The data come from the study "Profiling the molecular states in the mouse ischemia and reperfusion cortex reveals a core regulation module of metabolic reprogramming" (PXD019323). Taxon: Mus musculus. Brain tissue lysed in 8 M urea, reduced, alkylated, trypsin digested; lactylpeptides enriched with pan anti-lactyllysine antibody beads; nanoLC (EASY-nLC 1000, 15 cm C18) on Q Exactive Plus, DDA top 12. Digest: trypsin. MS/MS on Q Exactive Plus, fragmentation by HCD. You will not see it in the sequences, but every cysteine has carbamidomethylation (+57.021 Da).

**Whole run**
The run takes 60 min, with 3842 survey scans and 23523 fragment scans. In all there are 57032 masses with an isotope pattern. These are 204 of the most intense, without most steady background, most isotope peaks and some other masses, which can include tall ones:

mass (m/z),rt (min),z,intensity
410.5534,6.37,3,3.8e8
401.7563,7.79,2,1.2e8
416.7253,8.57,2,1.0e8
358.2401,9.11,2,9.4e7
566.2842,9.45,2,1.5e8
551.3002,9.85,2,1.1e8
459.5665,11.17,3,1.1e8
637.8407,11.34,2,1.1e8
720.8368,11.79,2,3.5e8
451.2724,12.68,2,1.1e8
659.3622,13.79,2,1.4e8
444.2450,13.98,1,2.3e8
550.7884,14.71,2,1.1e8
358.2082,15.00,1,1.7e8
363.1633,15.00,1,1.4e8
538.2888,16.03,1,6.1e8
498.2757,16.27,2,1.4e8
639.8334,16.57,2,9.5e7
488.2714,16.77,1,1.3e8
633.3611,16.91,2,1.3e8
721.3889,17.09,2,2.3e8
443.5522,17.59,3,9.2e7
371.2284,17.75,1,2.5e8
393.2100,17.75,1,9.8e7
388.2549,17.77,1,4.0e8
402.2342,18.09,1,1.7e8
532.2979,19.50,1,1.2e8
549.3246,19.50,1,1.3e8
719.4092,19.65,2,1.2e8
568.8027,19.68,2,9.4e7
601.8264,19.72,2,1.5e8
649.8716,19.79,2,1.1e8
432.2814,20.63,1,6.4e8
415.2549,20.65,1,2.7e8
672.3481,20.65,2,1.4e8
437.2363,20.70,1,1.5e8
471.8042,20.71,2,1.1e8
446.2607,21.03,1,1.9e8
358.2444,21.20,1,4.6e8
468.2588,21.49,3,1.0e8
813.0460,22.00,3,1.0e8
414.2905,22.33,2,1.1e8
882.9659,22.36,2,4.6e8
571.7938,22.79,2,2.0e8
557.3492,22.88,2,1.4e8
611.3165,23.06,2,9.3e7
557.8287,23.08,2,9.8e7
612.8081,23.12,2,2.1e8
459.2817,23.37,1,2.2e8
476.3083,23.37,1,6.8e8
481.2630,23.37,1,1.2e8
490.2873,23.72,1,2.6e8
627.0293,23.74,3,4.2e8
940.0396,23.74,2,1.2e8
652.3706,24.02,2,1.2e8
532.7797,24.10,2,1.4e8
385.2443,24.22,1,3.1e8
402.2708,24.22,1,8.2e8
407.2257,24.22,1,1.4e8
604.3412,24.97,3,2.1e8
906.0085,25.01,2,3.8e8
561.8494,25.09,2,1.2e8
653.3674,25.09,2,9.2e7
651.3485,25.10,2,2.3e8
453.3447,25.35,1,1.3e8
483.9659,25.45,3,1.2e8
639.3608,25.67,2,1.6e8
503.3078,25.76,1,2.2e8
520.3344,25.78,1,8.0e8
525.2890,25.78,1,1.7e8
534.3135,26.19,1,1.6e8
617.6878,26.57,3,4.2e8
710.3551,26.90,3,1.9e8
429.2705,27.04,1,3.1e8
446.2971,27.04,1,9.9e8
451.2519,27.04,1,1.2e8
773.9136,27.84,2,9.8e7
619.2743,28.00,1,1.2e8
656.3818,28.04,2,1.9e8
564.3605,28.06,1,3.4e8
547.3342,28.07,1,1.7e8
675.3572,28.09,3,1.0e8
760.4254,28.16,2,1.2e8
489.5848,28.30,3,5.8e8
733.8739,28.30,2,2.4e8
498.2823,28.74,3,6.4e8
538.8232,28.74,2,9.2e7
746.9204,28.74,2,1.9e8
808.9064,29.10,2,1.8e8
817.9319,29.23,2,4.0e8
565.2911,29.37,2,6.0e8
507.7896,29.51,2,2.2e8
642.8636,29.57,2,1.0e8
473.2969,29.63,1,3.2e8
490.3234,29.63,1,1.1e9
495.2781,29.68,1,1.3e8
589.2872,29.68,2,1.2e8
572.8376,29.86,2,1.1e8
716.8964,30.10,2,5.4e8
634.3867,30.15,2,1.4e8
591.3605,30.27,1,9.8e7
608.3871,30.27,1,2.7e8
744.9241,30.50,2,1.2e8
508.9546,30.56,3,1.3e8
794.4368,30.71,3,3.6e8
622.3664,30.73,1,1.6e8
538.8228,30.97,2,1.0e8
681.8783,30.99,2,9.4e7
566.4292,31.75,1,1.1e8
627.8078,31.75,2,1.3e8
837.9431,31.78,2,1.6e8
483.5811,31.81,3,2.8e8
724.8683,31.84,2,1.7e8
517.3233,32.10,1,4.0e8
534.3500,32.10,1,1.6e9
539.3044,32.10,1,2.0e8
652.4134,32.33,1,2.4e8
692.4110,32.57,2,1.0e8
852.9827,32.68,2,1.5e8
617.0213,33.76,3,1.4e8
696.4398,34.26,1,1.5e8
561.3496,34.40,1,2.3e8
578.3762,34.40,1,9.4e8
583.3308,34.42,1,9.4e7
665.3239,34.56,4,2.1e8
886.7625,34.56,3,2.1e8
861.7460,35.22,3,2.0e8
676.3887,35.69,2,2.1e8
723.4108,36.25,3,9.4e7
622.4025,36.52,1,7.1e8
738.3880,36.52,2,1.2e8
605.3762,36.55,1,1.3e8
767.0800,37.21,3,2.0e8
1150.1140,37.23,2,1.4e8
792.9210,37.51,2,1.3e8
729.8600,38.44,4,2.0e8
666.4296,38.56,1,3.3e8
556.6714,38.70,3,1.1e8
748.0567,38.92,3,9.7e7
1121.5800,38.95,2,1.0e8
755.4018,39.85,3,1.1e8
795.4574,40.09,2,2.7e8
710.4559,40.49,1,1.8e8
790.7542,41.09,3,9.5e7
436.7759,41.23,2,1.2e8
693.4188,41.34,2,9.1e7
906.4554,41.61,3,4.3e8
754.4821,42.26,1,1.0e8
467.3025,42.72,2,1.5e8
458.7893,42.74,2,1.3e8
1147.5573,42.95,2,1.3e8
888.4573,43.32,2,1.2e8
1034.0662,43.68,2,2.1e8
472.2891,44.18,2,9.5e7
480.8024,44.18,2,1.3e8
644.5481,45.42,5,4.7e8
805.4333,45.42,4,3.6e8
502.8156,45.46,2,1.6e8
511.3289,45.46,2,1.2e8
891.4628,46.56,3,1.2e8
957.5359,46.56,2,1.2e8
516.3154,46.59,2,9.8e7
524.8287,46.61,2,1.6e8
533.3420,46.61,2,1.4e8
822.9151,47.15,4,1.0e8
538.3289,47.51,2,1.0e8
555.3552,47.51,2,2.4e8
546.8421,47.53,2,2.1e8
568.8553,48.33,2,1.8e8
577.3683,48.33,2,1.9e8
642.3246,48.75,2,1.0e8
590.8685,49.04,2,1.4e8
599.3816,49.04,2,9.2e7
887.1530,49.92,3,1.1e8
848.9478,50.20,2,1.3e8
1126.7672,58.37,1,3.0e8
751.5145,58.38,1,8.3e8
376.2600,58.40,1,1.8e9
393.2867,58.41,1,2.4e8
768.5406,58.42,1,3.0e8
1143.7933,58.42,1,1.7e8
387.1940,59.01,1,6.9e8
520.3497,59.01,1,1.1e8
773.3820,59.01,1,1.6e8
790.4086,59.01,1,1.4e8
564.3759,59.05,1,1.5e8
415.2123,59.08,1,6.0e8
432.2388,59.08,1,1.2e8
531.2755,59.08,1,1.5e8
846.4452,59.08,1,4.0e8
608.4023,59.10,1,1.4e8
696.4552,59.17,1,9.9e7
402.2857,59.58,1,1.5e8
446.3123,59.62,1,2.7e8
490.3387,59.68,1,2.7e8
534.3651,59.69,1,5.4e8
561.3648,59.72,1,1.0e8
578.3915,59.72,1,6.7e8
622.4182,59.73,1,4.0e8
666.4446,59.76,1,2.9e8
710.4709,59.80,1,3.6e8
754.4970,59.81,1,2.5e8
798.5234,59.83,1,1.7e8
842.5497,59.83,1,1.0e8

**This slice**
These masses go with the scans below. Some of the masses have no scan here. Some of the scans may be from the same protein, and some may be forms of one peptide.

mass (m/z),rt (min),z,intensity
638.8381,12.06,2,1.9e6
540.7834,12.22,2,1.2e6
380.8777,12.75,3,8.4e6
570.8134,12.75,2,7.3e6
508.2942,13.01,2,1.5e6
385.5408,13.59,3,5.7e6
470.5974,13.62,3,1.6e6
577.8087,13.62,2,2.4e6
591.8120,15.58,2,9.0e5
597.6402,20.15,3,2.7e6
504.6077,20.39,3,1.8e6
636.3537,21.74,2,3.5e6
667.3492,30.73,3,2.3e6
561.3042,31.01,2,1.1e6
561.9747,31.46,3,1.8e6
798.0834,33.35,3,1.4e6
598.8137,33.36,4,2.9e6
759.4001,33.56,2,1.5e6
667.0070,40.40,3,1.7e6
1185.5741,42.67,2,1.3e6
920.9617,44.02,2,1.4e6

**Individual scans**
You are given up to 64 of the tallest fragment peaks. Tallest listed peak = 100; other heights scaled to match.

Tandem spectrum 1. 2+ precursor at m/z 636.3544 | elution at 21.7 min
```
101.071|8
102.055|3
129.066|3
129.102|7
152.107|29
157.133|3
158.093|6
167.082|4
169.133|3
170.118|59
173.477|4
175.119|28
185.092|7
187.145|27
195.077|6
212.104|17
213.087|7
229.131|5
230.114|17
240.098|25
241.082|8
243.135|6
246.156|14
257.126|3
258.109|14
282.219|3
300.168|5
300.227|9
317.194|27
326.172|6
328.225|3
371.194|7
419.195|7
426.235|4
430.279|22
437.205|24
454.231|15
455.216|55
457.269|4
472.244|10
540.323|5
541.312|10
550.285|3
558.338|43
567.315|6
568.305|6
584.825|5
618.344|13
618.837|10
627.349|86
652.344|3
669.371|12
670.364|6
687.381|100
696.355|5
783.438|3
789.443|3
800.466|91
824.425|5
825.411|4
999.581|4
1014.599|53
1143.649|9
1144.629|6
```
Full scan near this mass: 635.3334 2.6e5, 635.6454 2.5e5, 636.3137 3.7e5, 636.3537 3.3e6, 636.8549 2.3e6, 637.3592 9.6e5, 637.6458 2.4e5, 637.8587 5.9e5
Fragment matches: 101.071 (a(1)); 102.055 (immonium E); 158.093 (y(1)-NH3); 175.119 (y(1)); 229.131 (y(2)-NH3); 230.114 (a(2)); 240.098 (b(2)-H2O); 241.082 (b(2)-NH3); 243.135 (int(LE)); 246.156 (y(2)); 258.109 (b(2)); 300.168 (y(3)-NH3); 300.227 (int(K(+86.04)L-CO)); 317.194 (y(3)); 328.225 (int(K(+86.04)L)); 371.194 (int(LEQ)); 430.279 (y(4)); 454.231 (b(3)-H2O); 455.216 (b(3)-NH3); 457.269 (int(EK(+86.04)L)); 472.244 (b(3)); 541.312 (y(5)-NH3); 558.338 (y(5)); 567.315 (b(4)-H2O); 568.305 (b(4)-NH3); 627.349 (prec-H2O++); 669.371 (y(6)-H2O); 687.381 (y(6)); 696.355 (b(5)-H2O); 783.438 (y(7)-NH3); 800.466 (y(7)); 824.425 (b(6)-H2O); 1014.599 (y(8)); 1143.649 (y(9))
Best hit: QEK(+86.04)LEQLAAR
Posterior probability: 90%
Protein: Spectrin beta chain (Sptbn2, Q68FG2)

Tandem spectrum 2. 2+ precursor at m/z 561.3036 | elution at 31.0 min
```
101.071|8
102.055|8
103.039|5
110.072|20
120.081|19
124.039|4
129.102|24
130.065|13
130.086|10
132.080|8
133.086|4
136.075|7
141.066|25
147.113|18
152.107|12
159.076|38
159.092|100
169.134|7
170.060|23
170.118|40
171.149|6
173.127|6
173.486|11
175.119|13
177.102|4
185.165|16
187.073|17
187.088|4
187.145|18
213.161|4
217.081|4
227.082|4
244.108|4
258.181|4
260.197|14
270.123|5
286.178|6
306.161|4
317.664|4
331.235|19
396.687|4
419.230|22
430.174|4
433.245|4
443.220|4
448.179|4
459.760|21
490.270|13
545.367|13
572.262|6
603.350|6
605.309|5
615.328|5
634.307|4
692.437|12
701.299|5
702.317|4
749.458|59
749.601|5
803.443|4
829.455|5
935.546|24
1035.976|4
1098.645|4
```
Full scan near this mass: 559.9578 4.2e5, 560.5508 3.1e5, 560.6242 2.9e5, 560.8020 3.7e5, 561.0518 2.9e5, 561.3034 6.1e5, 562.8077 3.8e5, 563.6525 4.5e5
Fragment matches: 102.055 (immonium E); 120.081 (immonium F); 129.102 (y(1)-H2O); 130.086 (y(1)-NH3); 147.113 (y(1)); 159.076 (a(2)); 159.092 (immonium W); 187.073 (b(2)); 244.108 (int(WG)); 258.181 (int(K(+86.04)A-CO)); 260.197 (y(2)); 286.178 (int(K(+86.04)A)); 331.235 (y(3)); 419.230 (int(GFK(+86.04))); 430.174 (b(4)); 433.245 (int(FK(+86.04)A)); 459.760 (y(7)-NH3++); 490.270 (int(GFK(+86.04)A)); 545.367 (y(4)); 605.309 (int(WGFK(+86.04))); 692.437 (y(5)); 749.458 (y(6)); 935.546 (y(7))
Best hit: GEWGFK(+86.04)ALK
Posterior probability: 90%
Protein: COP9 signalosome complex subunit 2 (Cops2, P61202)

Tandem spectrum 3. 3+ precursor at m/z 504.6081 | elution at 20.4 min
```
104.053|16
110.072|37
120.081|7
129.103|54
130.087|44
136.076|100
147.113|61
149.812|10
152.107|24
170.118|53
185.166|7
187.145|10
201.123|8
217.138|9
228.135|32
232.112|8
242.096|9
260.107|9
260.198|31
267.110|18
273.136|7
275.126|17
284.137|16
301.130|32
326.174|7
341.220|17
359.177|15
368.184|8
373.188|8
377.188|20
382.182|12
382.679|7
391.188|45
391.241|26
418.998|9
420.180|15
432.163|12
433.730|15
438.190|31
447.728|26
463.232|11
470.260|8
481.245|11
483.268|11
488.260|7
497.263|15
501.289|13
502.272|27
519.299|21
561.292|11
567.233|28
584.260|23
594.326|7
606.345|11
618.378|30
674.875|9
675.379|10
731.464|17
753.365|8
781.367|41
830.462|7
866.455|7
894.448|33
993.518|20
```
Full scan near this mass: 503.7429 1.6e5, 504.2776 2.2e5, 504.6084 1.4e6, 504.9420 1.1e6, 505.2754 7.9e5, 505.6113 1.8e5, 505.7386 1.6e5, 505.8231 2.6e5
Fragment matches: 104.053 (immonium M); 110.072 (immonium H); 129.103 (y(1)-H2O); 130.087 (y(1)-NH3); 136.076 (immonium Y); 147.113 (y(1)); 228.135 (int(VQ)); 232.112 (int(QM-CO)); 260.107 (int(QM)); 260.198 (y(2)); 267.110 (int(HE)); 273.136 (a(2)); 275.126 (int(HH)); 301.130 (b(2)); 341.220 (int(LVQ)); 359.177 (int(VQM)); 373.188 (int(QML)); 382.182 (b(5)-H2O++); 391.188 (b(5)++); 391.241 (y(3)); 420.180 (b(3)-H2O); 438.190 (b(3)); 447.728 (b(6)++); 463.232 (int(HEK(+86.04)-H2O)); 481.245 (int(HEK(+86.04))); 488.260 (b(7)-H2O++); 497.263 (b(7)++); 501.289 (y(4)-H2O); 502.272 (y(4)-NH3); 519.299 (y(4)); 561.292 (b(8)++); 567.233 (b(4)); 594.326 (int(HEK(+86.04)L)); 606.345 (y(9)++); 674.875 (y(10)++); 675.379 (y(10)++ isotope); 781.367 (b(5)); 866.455 (a(6)); 894.448 (b(6)); 993.518 (b(7))
Best hit: YHHEK(+86.04)LVQMLK
Posterior probability: 90%
Protein: PI-PLC X domain-containing protein 3 (Plcxd3, Q8BLJ3)

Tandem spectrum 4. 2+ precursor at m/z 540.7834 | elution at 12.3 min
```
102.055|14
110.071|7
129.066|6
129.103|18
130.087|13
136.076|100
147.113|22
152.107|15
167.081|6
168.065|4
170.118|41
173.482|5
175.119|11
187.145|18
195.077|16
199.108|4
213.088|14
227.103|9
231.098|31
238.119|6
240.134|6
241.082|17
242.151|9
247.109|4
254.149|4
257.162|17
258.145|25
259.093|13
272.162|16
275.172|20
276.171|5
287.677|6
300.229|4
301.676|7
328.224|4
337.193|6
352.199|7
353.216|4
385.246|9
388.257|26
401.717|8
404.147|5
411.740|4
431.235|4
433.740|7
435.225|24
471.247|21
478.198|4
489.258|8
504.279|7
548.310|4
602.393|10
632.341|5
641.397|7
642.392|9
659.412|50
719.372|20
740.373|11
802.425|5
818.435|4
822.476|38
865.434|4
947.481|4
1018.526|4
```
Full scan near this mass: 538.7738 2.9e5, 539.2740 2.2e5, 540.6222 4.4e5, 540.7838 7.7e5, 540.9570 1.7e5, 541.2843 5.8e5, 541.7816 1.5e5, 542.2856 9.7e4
Fragment matches: 102.055 (a(1)); 129.103 (y(1)-H2O); 130.087 (y(1)-NH3); 136.076 (immonium Y); 147.113 (y(1)); 231.098 (a(2)); 241.082 (b(2)-H2O); 242.151 (int(LQ)); 257.162 (y(2)-H2O); 258.145 (y(2)-NH3); 259.093 (b(2)); 272.162 (int(GK(+86.04))); 275.172 (y(2)); 300.229 (int(K(+86.04)L-CO)); 328.224 (int(K(+86.04)L)); 385.246 (int(GK(+86.04)L)); 388.257 (y(3)); 404.147 (b(3)-H2O); 411.740 (y(6)++); 435.225 (int(YGK(+86.04))); 548.310 (int(YGK(+86.04)L)); 602.393 (y(4)); 642.392 (y(5)-NH3); 659.412 (y(5)); 822.476 (y(6))
Best hit: EEYGK(+86.04)LQK
Posterior probability: 90%
Protein: COP9 signalosome complex subunit 2 (Cops2, P61202)

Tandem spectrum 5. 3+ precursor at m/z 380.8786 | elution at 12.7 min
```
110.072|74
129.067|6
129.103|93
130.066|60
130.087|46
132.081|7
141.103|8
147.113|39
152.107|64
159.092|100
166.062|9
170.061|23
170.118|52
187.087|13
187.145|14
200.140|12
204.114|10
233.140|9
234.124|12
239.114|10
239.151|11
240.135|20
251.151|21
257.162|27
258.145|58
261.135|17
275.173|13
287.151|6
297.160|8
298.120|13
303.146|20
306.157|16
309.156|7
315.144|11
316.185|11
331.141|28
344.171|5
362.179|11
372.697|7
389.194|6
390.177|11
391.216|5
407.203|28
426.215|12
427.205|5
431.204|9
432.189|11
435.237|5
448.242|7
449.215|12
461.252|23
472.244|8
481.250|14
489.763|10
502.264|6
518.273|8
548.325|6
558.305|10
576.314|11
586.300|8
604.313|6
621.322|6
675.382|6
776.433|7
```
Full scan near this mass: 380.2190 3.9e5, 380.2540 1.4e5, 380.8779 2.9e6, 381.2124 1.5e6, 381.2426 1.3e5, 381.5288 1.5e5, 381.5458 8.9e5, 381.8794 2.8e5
Fragment matches: 110.072 (immonium H); 129.103 (y(1)-H2O); 130.087 (y(1)-NH3); 147.113 (y(1)); 159.092 (immonium W); 200.140 (a(2)); 257.162 (y(2)-H2O); 258.145 (y(2)-NH3); 275.173 (y(2)); 448.242 (y(6)-H2O++); 449.215 (b(4)-NH3); 461.252 (y(3)); 502.264 (int(TK(+86.04)W)); 675.382 (y(4)); 776.433 (y(5))
Best hit: NLHTK(+86.04)WQK
Posterior probability: 90%
Protein: Spectrin beta chain (Sptbn2, Q68FG2)

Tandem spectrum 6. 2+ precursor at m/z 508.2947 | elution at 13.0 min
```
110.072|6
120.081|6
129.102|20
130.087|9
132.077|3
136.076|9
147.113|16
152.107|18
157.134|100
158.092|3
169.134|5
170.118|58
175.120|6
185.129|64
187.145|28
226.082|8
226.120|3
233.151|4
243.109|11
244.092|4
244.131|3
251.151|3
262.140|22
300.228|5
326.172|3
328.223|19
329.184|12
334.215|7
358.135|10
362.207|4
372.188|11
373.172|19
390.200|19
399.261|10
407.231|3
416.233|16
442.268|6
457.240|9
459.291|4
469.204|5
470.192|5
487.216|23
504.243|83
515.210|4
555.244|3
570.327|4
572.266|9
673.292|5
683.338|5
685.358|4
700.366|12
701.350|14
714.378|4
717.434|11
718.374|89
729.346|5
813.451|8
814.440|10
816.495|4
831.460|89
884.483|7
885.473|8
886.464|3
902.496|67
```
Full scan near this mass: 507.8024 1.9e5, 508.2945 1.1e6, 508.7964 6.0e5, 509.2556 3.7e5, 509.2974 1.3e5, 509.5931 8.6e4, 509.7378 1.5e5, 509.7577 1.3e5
Fragment matches: 129.102 (y(1)-H2O); 130.087 (y(1)-NH3); 147.113 (y(1)); 157.134 (a(2)); 185.129 (b(2)); 243.109 (int(NQ)); 244.092 (int(QD)); 244.131 (y(2)-H2O); 262.140 (y(2)); 300.228 (int(LK(+86.04)-CO)); 328.223 (int(LK(+86.04))); 329.184 (int(K(+86.04)N)); 358.135 (int(NQD)); 372.188 (y(3)-H2O); 373.172 (y(3)-NH3); 390.200 (y(3)); 399.261 (int(ALK(+86.04))); 407.231 (y(6)-H2O++); 416.233 (y(6)++); 442.268 (int(LK(+86.04)N)); 457.240 (int(K(+86.04)NQ)); 487.216 (y(4)-NH3); 504.243 (y(4)); 570.327 (int(LK(+86.04)NQ)); 572.266 (int(K(+86.04)NQD)); 700.366 (y(5)-H2O); 701.350 (y(5)-NH3); 718.374 (y(5)); 813.451 (y(6)-H2O); 814.440 (y(6)-NH3); 831.460 (y(6)); 884.483 (y(7)-H2O); 885.473 (y(7)-NH3); 902.496 (y(7))
Best hit: LALK(+86.04)NQDK
Posterior probability: 90%
Protein: Serine (or cysteine) peptidase inhibitor, clade A, member 3K (Serpina3k, A0A0R4J0I1)

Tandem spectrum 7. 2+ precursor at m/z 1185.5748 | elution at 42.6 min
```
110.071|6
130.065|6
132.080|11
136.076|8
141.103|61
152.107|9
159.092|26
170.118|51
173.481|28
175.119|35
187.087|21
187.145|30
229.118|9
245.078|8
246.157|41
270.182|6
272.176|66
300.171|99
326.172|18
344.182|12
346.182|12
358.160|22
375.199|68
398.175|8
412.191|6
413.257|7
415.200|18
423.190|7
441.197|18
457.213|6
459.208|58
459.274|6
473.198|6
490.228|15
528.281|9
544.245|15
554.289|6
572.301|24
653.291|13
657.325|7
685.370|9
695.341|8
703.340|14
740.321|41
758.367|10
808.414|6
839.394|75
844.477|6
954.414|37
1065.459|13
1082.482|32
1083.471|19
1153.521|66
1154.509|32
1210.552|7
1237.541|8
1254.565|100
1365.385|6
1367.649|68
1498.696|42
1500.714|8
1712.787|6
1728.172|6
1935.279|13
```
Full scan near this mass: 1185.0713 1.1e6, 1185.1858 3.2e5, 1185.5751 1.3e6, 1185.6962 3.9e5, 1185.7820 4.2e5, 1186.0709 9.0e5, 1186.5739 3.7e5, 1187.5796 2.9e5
Fragment matches: 136.076 (immonium Y); 159.092 (immonium W); 175.119 (y(1)); 229.118 (int(ID)); 245.078 (int(DE)); 246.157 (y(2)); 272.176 (a(2)); 300.171 (b(2)); 326.172 (int(EK(+86.04)-H2O)); 344.182 (int(EK(+86.04))); 346.182 (int(K(+86.04)M)); 358.160 (int(IDE)); 375.199 (y(3)); 413.257 (b(3)); 415.200 (int(WID)); 441.197 (int(DEK(+86.04)-H2O)); 459.208 (int(DEK(+86.04))); 473.198 (y(4)-NH3); 490.228 (y(4)); 528.281 (b(4)); 544.245 (int(WIDE)); 653.291 (y(5)); 657.325 (b(5)); 740.321 (y(6)); 839.394 (y(7)); 954.414 (y(8)); 1065.459 (y(9)-NH3); 1082.482 (y(9)); 1153.521 (y(10)); 1237.541 (y(11)-NH3); 1254.565 (y(11)); 1367.649 (y(12)); 1498.696 (y(13))
Best hit: LWIDEK(+86.04)MLTAQDVSYDEAR picked at isotope +1
Posterior probability: 90%
Protein: Spectrin beta chain (Sptbn2, Q68FG2)

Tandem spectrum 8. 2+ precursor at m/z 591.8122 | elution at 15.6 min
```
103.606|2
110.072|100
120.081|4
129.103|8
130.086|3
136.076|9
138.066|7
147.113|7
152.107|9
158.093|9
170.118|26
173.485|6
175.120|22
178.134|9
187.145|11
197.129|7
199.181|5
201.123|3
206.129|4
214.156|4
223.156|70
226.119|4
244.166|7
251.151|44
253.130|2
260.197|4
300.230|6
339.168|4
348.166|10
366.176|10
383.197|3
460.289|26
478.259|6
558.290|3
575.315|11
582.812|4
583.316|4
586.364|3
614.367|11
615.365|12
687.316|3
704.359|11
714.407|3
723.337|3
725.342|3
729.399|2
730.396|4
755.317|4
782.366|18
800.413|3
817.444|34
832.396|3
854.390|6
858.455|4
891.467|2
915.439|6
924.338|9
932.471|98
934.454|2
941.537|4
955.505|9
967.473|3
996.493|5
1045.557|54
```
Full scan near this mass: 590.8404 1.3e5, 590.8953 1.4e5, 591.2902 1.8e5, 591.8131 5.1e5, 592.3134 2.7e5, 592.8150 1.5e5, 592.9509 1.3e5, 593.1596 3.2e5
Fragment matches: 110.072 (immonium H); 158.093 (y(1)-NH3); 175.120 (y(1)); 223.156 (a(2)); 251.151 (b(2)); 348.166 (b(3)-H2O); 366.176 (b(3)); 460.289 (y(3)); 558.290 (y(4)-NH3); 575.315 (y(4)); 704.359 (y(5)); 723.337 (b(6)); 800.413 (y(6)-NH3); 817.444 (y(6)); 915.439 (y(7)-NH3); 932.471 (y(7)); 1045.557 (y(8))
Best hit: HLDIEDK(+86.04)AR
Posterior probability: 90%
Protein: Coiled-coil-helix-coiled-coil-helix domain containing 3 (Chchd3, D3Z0L4)

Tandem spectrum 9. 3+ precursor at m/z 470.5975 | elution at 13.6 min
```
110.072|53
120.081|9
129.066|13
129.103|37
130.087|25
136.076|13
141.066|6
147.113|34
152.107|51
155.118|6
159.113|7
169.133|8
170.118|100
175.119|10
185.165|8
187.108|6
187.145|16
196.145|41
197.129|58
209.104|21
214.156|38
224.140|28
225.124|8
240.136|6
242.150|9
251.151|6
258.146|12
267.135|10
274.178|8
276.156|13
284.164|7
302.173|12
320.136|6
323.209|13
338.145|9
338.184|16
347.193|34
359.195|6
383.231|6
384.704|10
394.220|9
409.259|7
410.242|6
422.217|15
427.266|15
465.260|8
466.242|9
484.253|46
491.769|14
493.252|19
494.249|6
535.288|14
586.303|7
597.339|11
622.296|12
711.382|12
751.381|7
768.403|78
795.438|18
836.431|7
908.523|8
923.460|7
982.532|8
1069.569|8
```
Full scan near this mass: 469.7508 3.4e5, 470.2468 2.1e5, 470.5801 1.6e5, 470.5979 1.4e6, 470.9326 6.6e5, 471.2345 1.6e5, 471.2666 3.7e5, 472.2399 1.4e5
Fragment matches: 110.072 (immonium H); 129.103 (y(1)-H2O); 130.087 (y(1)-NH3); 147.113 (y(1)); 159.113 (int(VS-CO)); 187.108 (int(VS)); 209.104 (int(HA)); 214.156 (a(2)); 224.140 (b(2)-H2O); 225.124 (b(2)-NH3); 242.150 (b(2)); 251.151 (int(IH)); 258.146 (y(2)-H2O); 274.178 (int(SK(+86.04)-CO)); 276.156 (y(2)); 284.164 (int(SK(+86.04)-H2O)); 302.173 (int(SK(+86.04))); 320.136 (int(HAE-H2O)); 323.209 (b(3)-H2O); 338.145 (int(HAE)); 347.193 (y(3)); 359.195 (int(SK(+86.04)G)); 384.704 (y(7)++); 410.242 (b(4)-H2O); 422.217 (int(GNIH)); 466.242 (y(4)-H2O); 484.253 (y(4)); 491.769 (y(8)++); 535.288 (y(9)++); 597.339 (y(5)); 711.382 (y(6)); 751.381 (y(7)-NH3); 768.403 (y(7)); 795.438 (b(7)-H2O); 908.523 (b(8)-H2O); 982.532 (y(8)); 1069.569 (y(9))
Best hit: QLVSK(+86.04)GNIHAEK
Posterior probability: 90%
Protein: Spectrin beta chain (Sptbn2, Q68FG2)

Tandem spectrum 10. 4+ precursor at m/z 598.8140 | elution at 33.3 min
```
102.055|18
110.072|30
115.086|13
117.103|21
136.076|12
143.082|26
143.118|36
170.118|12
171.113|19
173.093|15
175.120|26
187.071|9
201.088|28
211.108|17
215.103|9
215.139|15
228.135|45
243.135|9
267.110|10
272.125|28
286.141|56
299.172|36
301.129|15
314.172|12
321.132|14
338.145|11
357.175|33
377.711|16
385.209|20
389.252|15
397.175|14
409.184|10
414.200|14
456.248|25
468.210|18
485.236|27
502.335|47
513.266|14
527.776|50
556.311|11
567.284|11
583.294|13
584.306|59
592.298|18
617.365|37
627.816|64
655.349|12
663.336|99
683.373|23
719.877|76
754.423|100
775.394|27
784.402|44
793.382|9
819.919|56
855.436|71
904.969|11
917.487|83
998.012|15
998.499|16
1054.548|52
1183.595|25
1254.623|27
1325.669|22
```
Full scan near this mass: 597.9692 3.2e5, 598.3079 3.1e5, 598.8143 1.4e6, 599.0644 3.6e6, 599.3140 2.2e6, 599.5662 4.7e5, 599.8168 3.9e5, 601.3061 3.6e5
Fragment matches: 102.055 (immonium E); 110.072 (immonium H); 115.086 (int(AA-CO)); 136.076 (immonium Y); 143.082 (int(AA)); 143.118 (int(AV-CO)); 171.113 (int(AV)); 173.093 (int(AE-CO)); 175.120 (y(1)); 187.071 (int(DA)); 201.088 (int(AE)); 211.108 (b(2)-NH3); 215.103 (int(VD)); 215.139 (int(EL-CO)); 228.135 (b(2)); 243.135 (int(EL)); 267.110 (int(EH)); 272.125 (int(AAE)); 286.141 (int(AVD)); 299.172 (b(3)); 301.129 (int(HY)); 314.172 (int(AEL)); 338.145 (int(AEH)); 377.711 (y(5)++); 385.209 (int(VDAV)); 389.252 (y(2)); 409.184 (int(AAEH)); 414.200 (int(QAVD)); 502.335 (y(3)); 513.266 (b(5)); 527.776 (y(7)++); 556.311 (a(6)); 567.284 (b(6)-NH3); 583.294 (y(8)-H2O++); 584.306 (b(6)); 592.298 (y(8)++); 617.365 (y(4)); 627.816 (y(9)++); 663.336 (y(10)++); 683.373 (b(7)); 719.877 (y(11)++); 775.394 (y(12)-H2O++); 784.402 (y(12)++); 819.919 (b(16)++); 855.436 (y(14)++); 904.969 (y(15)++); 917.487 (y(6)); 998.012 (y(17)++); 1054.548 (y(7)); 1183.595 (y(8)); 1254.623 (y(9)); 1325.669 (y(10))
Best hit: VQAVDAVAAELAAEHYHDIK(+86.04)R
Posterior probability: 90%
Protein: Spectrin beta chain (Sptbn2, Q68FG2)

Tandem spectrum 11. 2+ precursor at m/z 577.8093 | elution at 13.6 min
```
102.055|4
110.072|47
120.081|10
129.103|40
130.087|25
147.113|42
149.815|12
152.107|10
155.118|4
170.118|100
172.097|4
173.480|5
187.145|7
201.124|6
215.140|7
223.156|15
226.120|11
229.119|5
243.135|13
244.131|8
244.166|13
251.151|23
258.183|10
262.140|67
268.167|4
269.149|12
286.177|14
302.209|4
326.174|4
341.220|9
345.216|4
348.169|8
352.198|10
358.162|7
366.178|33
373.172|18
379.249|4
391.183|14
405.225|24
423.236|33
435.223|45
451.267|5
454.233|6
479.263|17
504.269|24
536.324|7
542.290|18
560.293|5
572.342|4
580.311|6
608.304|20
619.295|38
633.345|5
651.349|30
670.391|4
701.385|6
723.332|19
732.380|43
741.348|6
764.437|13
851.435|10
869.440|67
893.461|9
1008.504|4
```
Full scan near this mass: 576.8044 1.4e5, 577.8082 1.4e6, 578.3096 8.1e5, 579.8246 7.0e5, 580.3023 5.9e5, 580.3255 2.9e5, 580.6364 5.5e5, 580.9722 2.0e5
Fragment matches: 102.055 (immonium E); 110.072 (immonium H); 129.103 (y(1)-H2O); 130.087 (y(1)-NH3); 147.113 (y(1)); 201.124 (int(LD-CO)); 215.140 (int(IE-CO)); 223.156 (int(HL-CO)); 229.119 (int(LD)); 243.135 (int(IE)); 244.131 (y(2)-H2O); 251.151 (int(HL)); 258.183 (a(2)); 262.140 (y(2)); 268.167 (b(2)-H2O); 269.149 (b(2)-NH3); 286.177 (b(2)); 326.174 (b(5)++); 352.198 (int(K(+86.04)H)); 358.162 (int(DIE)); 366.178 (int(HLD)); 373.172 (y(3)-H2O); 391.183 (y(3)); 405.225 (b(3)-H2O); 423.236 (b(3)); 435.223 (y(7)++); 479.263 (int(HLDI)); 504.269 (y(4)); 536.324 (b(4)); 542.290 (y(8)++); 580.311 (int(K(+86.04)HLD)); 619.295 (y(5)); 651.349 (b(5)); 732.380 (y(6)); 764.437 (b(6)); 851.435 (y(7)-H2O); 869.440 (y(7)); 1008.504 (b(8))
Best hit: AK(+86.04)HLDIEDK
Posterior probability: 90%
Protein: Coiled-coil-helix-coiled-coil-helix domain containing 3 (Chchd3, D3Z0L4)

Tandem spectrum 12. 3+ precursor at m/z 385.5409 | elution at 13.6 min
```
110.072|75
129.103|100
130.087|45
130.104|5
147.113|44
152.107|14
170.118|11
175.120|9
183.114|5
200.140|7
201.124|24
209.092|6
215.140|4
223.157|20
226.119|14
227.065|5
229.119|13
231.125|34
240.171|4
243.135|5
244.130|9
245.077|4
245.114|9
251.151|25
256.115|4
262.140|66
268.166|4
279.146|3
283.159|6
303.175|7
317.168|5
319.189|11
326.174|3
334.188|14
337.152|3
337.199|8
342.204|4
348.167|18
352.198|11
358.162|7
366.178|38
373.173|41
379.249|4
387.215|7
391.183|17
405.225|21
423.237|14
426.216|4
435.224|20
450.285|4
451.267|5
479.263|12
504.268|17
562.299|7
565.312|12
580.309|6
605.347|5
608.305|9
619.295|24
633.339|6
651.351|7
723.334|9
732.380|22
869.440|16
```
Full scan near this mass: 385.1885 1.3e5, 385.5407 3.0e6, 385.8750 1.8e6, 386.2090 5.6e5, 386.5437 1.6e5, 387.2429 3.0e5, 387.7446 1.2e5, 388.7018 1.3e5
Same neutral mass as scan 11, at another charge and at about the same time. The peaks in common include scan 11's y(1), y(2), y(3), y(4), y(5), y(6), y(7) and y(7)++.
Fragment matches: 110.072 (immonium H); 129.103 (y(1)-H2O); 130.087 (y(1)-NH3); 130.104 (y(1)-H2O isotope); 147.113 (y(1)); 201.124 (int(LD-CO)); 215.140 (int(IE-CO)); 223.157 (int(HL-CO)); 227.065 (int(ED-H2O)); 229.119 (int(LD)); 243.135 (int(IE)); 244.130 (y(2)-H2O); 245.077 (int(ED)); 245.114 (y(2)-NH3); 251.151 (int(HL)); 262.140 (y(2)); 268.166 (b(2)-H2O); 326.174 (b(5)++); 342.204 (int(LDI)); 352.198 (int(K(+86.04)H)); 358.162 (int(DIE)); 366.178 (int(HLD)); 373.173 (y(3)-H2O); 391.183 (y(3)); 405.225 (b(3)-H2O); 423.237 (b(3)); 426.216 (y(7)-H2O++); 435.224 (y(7)++); 479.263 (int(HLDI)); 504.268 (y(4)); 580.309 (int(K(+86.04)HLD)); 619.295 (y(5)); 633.339 (b(5)-H2O); 651.351 (b(5)); 732.380 (y(6)); 869.440 (y(7))
Best hit: AK(+86.04)HLDIEDK
Posterior probability: 85%
Protein: Coiled-coil-helix-coiled-coil-helix domain containing 3 (Chchd3, D3Z0L4)

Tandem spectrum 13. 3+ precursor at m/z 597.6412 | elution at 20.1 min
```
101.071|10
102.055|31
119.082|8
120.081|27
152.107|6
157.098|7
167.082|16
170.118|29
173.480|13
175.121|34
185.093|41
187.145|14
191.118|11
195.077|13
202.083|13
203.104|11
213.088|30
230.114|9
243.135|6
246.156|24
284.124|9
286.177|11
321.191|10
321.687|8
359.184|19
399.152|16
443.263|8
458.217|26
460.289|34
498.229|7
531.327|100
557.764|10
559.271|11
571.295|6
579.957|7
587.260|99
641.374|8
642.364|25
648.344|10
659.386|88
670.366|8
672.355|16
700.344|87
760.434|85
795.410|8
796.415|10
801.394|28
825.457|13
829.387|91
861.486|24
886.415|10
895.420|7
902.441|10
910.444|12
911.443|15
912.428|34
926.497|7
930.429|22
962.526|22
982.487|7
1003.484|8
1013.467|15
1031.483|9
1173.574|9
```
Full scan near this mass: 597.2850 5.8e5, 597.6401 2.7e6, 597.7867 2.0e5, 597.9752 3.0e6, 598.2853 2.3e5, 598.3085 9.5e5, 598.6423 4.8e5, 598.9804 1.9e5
Fragment matches: 101.071 (immonium Q); 102.055 (immonium E); 175.121 (y(1)); 185.093 (int(TT-H2O)); 203.104 (int(TT)); 230.114 (int(TQ)); 243.135 (int(EL)); 246.156 (y(2)); 286.177 (int(AK(+86.04))); 443.263 (y(3)-NH3); 458.217 (b(3)); 460.289 (y(3)); 531.327 (y(4)); 557.764 (b(9)-H2O++); 587.260 (b(4)); 642.364 (y(5)-NH3); 659.386 (y(5)); 700.344 (b(5)); 760.434 (y(6)); 801.394 (a(6)); 829.387 (b(6)); 861.486 (y(7)); 902.441 (a(7)); 912.428 (b(7)-H2O); 930.429 (b(7)); 962.526 (y(8)); 1003.484 (a(8)); 1013.467 (b(8)-H2O); 1031.483 (b(8))
Best hit: RWDELETTTQAK(+86.04)AR
Posterior probability: 90%
Protein: Spectrin beta chain (Sptbn2, Q68FG2)

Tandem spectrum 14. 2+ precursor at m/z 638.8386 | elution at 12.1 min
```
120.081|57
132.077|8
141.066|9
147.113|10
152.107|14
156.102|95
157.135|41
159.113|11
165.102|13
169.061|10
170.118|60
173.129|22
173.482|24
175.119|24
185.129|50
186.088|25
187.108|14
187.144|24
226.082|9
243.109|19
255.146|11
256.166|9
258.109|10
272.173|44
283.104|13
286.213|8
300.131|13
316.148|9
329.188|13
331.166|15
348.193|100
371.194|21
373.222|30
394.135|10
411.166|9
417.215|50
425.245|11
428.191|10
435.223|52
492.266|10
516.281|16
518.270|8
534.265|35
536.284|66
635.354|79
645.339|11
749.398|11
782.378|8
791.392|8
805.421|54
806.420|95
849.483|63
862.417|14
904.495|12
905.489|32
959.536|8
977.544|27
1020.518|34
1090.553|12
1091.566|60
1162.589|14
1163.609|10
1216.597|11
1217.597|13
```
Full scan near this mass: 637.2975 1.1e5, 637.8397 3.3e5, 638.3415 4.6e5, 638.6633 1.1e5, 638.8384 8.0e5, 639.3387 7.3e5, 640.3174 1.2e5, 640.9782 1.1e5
Fragment matches: 169.061 (b(2)-NH3); 175.119 (y(1)); 186.088 (b(2)); 255.146 (y(2)-NH3); 272.173 (y(2)); 283.104 (b(3)-NH3); 300.131 (b(3)); 371.194 (b(6)++); 373.222 (y(3)); 411.166 (b(4)-NH3); 425.245 (y(6)++); 428.191 (b(4)); 518.270 (y(4)-H2O); 536.284 (y(4)); 635.354 (y(5)); 849.483 (y(6)); 959.536 (y(7)-H2O); 977.544 (y(7))
Best hit: ANNQK(+86.04)VYTPR
Posterior probability: 90%
Protein: Spectrin beta chain (Sptbn2, Q68FG2)

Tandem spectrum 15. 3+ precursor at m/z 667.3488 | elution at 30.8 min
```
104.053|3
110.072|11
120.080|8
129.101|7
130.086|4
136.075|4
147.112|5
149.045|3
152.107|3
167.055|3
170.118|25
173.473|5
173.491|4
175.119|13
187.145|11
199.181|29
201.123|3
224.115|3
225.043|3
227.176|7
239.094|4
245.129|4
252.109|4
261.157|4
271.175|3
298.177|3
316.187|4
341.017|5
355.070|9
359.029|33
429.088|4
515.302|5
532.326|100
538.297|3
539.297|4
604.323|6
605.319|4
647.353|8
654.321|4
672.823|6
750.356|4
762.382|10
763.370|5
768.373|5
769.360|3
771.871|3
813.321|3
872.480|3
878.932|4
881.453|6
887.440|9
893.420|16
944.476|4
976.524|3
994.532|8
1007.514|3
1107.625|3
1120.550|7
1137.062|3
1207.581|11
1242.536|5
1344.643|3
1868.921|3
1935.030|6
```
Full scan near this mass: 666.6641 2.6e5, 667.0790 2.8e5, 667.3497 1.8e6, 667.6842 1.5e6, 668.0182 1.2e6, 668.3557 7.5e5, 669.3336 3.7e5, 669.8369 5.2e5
Fragment matches: 104.053 (immonium M); 110.072 (immonium H); 120.080 (immonium F); 175.119 (y(1)); 199.181 (a(2)); 224.115 (int(NH-CO)); 227.176 (b(2)); 245.129 (int(PF)); 252.109 (int(NH)); 271.175 (y(2)-NH3); 298.177 (int(K(+86.04)T-H2O)); 316.187 (int(K(+86.04)T)); 515.302 (y(4)-NH3); 532.326 (y(4)); 647.353 (y(5)); 672.823 (y(11)++); 762.382 (y(6)); 878.932 (y(14)-NH3++); 887.440 (y(14)++); 893.420 (y(7)); 976.524 (b(8)-H2O); 994.532 (b(8)); 1107.625 (b(9)); 1120.550 (y(9)); 1207.581 (y(10)); 1344.643 (y(11)); 1868.921 (y(15)-H2O)
Best hit: ILK(+86.04)TNHSNIMDDPFIR
Posterior probability: 90%
Protein: COP9 signalosome complex subunit 2 (Cops2, P61202)

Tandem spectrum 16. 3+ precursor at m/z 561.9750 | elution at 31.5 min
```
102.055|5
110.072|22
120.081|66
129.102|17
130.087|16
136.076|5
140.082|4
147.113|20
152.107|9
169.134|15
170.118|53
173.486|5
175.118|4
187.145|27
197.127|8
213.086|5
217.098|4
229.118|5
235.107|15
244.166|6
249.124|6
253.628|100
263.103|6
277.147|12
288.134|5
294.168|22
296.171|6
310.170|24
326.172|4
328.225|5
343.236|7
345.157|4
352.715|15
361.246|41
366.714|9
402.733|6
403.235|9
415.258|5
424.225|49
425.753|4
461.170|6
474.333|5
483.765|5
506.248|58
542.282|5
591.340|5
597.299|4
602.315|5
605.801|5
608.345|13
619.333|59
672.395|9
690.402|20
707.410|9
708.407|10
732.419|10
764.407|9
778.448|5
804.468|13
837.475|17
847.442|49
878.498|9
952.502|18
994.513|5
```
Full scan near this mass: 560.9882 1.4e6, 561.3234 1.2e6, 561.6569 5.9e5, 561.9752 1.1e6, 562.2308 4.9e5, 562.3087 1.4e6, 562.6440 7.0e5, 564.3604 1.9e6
Fragment matches: 102.055 (immonium E); 110.072 (immonium H); 120.081 (immonium F); 129.102 (y(1)-H2O); 130.087 (y(1)-NH3); 147.113 (y(1)); 213.086 (int(PD)); 229.118 (int(DL)); 235.107 (int(DF-CO)); 253.628 (b(4)++); 263.103 (int(DF)); 294.168 (b(2)); 310.170 (b(5)++); 326.172 (int(PDL)); 328.225 (int(LK(+86.04))); 343.236 (y(2)-H2O); 361.246 (y(2)); 366.714 (b(6)++); 415.258 (int(SLK(+86.04))); 424.225 (b(7)++); 474.333 (y(3)); 506.248 (b(4)); 591.340 (a(5)); 605.801 (b(10)++); 619.333 (b(5)); 672.395 (y(5)-H2O); 690.402 (y(5)); 732.419 (b(6)); 837.475 (y(6)); 847.442 (b(7)); 952.502 (y(7)); 994.513 (b(8))
Best hit: HRPDLLDFESLK(+86.04)K
Posterior probability: 90%
Protein: Spectrin beta chain (Sptbn2, Q68FG2)

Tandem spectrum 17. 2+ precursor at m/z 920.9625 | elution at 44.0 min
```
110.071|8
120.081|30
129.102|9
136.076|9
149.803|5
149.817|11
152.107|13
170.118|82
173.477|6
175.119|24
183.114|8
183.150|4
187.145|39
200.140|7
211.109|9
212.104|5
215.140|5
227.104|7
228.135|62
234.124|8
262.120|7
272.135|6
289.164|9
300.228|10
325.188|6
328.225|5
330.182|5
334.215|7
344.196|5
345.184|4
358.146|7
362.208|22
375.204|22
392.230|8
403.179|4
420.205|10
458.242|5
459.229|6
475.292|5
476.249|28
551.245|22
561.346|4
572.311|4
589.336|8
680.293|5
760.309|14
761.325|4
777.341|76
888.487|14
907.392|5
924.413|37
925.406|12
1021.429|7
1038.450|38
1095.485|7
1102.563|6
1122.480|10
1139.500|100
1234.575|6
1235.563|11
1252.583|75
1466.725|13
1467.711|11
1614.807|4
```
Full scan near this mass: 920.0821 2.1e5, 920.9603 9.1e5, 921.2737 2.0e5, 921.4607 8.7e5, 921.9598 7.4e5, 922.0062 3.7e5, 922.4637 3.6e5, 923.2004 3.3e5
Fragment matches: 120.081 (immonium F); 175.119 (y(1)); 187.145 (int(LT-CO)); 200.140 (a(2)); 211.109 (b(2)-NH3); 215.140 (int(LT)); 227.104 (int(PE)); 228.135 (b(2)); 234.124 (int(NF-CO)); 262.120 (int(NF)); 272.135 (y(2)-NH3); 289.164 (y(2)); 300.228 (int(K(+86.04)L-CO)); 328.225 (int(K(+86.04)L)); 334.215 (int(FK(+86.04)-CO)); 358.146 (int(PEM)); 362.208 (int(FK(+86.04))); 375.204 (b(3)); 403.179 (y(3)-NH3); 420.205 (y(3)); 475.292 (int(FK(+86.04)L)); 476.249 (int(NFK(+86.04))); 551.245 (y(4)); 572.311 (b(4)-NH3); 589.336 (b(4)); 680.293 (y(5)); 760.309 (y(6)-NH3); 777.341 (y(6)); 907.392 (y(7)-NH3); 924.413 (y(7)); 1021.429 (y(8)-NH3); 1038.450 (y(8)); 1122.480 (y(9)-NH3); 1139.500 (y(9)); 1234.575 (y(10)-H2O); 1235.563 (y(10)-NH3); 1252.583 (y(10)); 1466.725 (y(11))
Best hit: INFK(+86.04)LTNFPEMMNR
Posterior probability: 90%
Protein: COP9 signalosome complex subunit 2 (Cops2, P61202)

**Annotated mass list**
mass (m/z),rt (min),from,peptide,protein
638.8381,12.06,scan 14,ANNQK(+86.04)VYTPR,Sptbn2
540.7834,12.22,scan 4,EEYGK(+86.04)LQK,Cops2
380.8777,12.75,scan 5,NLHTK(+86.04)WQK,Sptbn2
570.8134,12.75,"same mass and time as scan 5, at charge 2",NLHTK(+86.04)WQK,Sptbn2
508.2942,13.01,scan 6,LALK(+86.04)NQDK,Serpina3k
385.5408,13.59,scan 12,AK(+86.04)HLDIEDK,Chchd3
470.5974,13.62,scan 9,QLVSK(+86.04)GNIHAEK,Sptbn2
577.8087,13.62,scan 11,AK(+86.04)HLDIEDK,Chchd3
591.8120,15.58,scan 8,HLDIEDK(+86.04)AR,Chchd3
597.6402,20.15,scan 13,RWDELETTTQAK(+86.04)AR,Sptbn2
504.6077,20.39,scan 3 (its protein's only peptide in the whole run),YHHEK(+86.04)LVQMLK,Plcxd3 (rests on one peptide)
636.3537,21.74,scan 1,QEK(+86.04)LEQLAAR,Sptbn2
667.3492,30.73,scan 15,ILK(+86.04)TNHSNIMDDPFIR,Cops2
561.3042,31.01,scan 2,GEWGFK(+86.04)ALK,Cops2
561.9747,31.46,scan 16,HRPDLLDFESLK(+86.04)K,Sptbn2
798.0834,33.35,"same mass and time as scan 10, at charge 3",VQAVDAVAAELAAEHYHDIK(+86.04)R,Sptbn2
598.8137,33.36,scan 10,VQAVDAVAAELAAEHYHDIK(+86.04)R,Sptbn2
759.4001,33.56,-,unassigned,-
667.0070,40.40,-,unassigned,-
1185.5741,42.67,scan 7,LWIDEK(+86.04)MLTAQDVSYDEAR picked at isotope +1,Sptbn2
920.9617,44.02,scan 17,INFK(+86.04)LTNFPEMMNR,Cops2

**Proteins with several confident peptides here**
- Scans 1, 5, 7, 9, 10, 13, 14 and 16: 8 peptides of Spectrin beta chain (Sptbn2, Q68FG2). These scans cover residues 218-230, 378-387, 420-429, 481-501, 1237-1248, 1292-1318 and 1364-1377 of its 2388 residues.
- Scans 2, 4, 15 and 17: 4 peptides of COP9 signalosome complex subunit 2 (Cops2, P61202). These scans cover residues 65-73, 78-91, 163-170 and 329-344 of its 443 residues.
- Scans 8, 11 and 12: 2 peptides of Coiled-coil-helix-coiled-coil-helix domain containing 3 (Chchd3, D3Z0L4). These scans cover residues 120-130 of its 192 residues.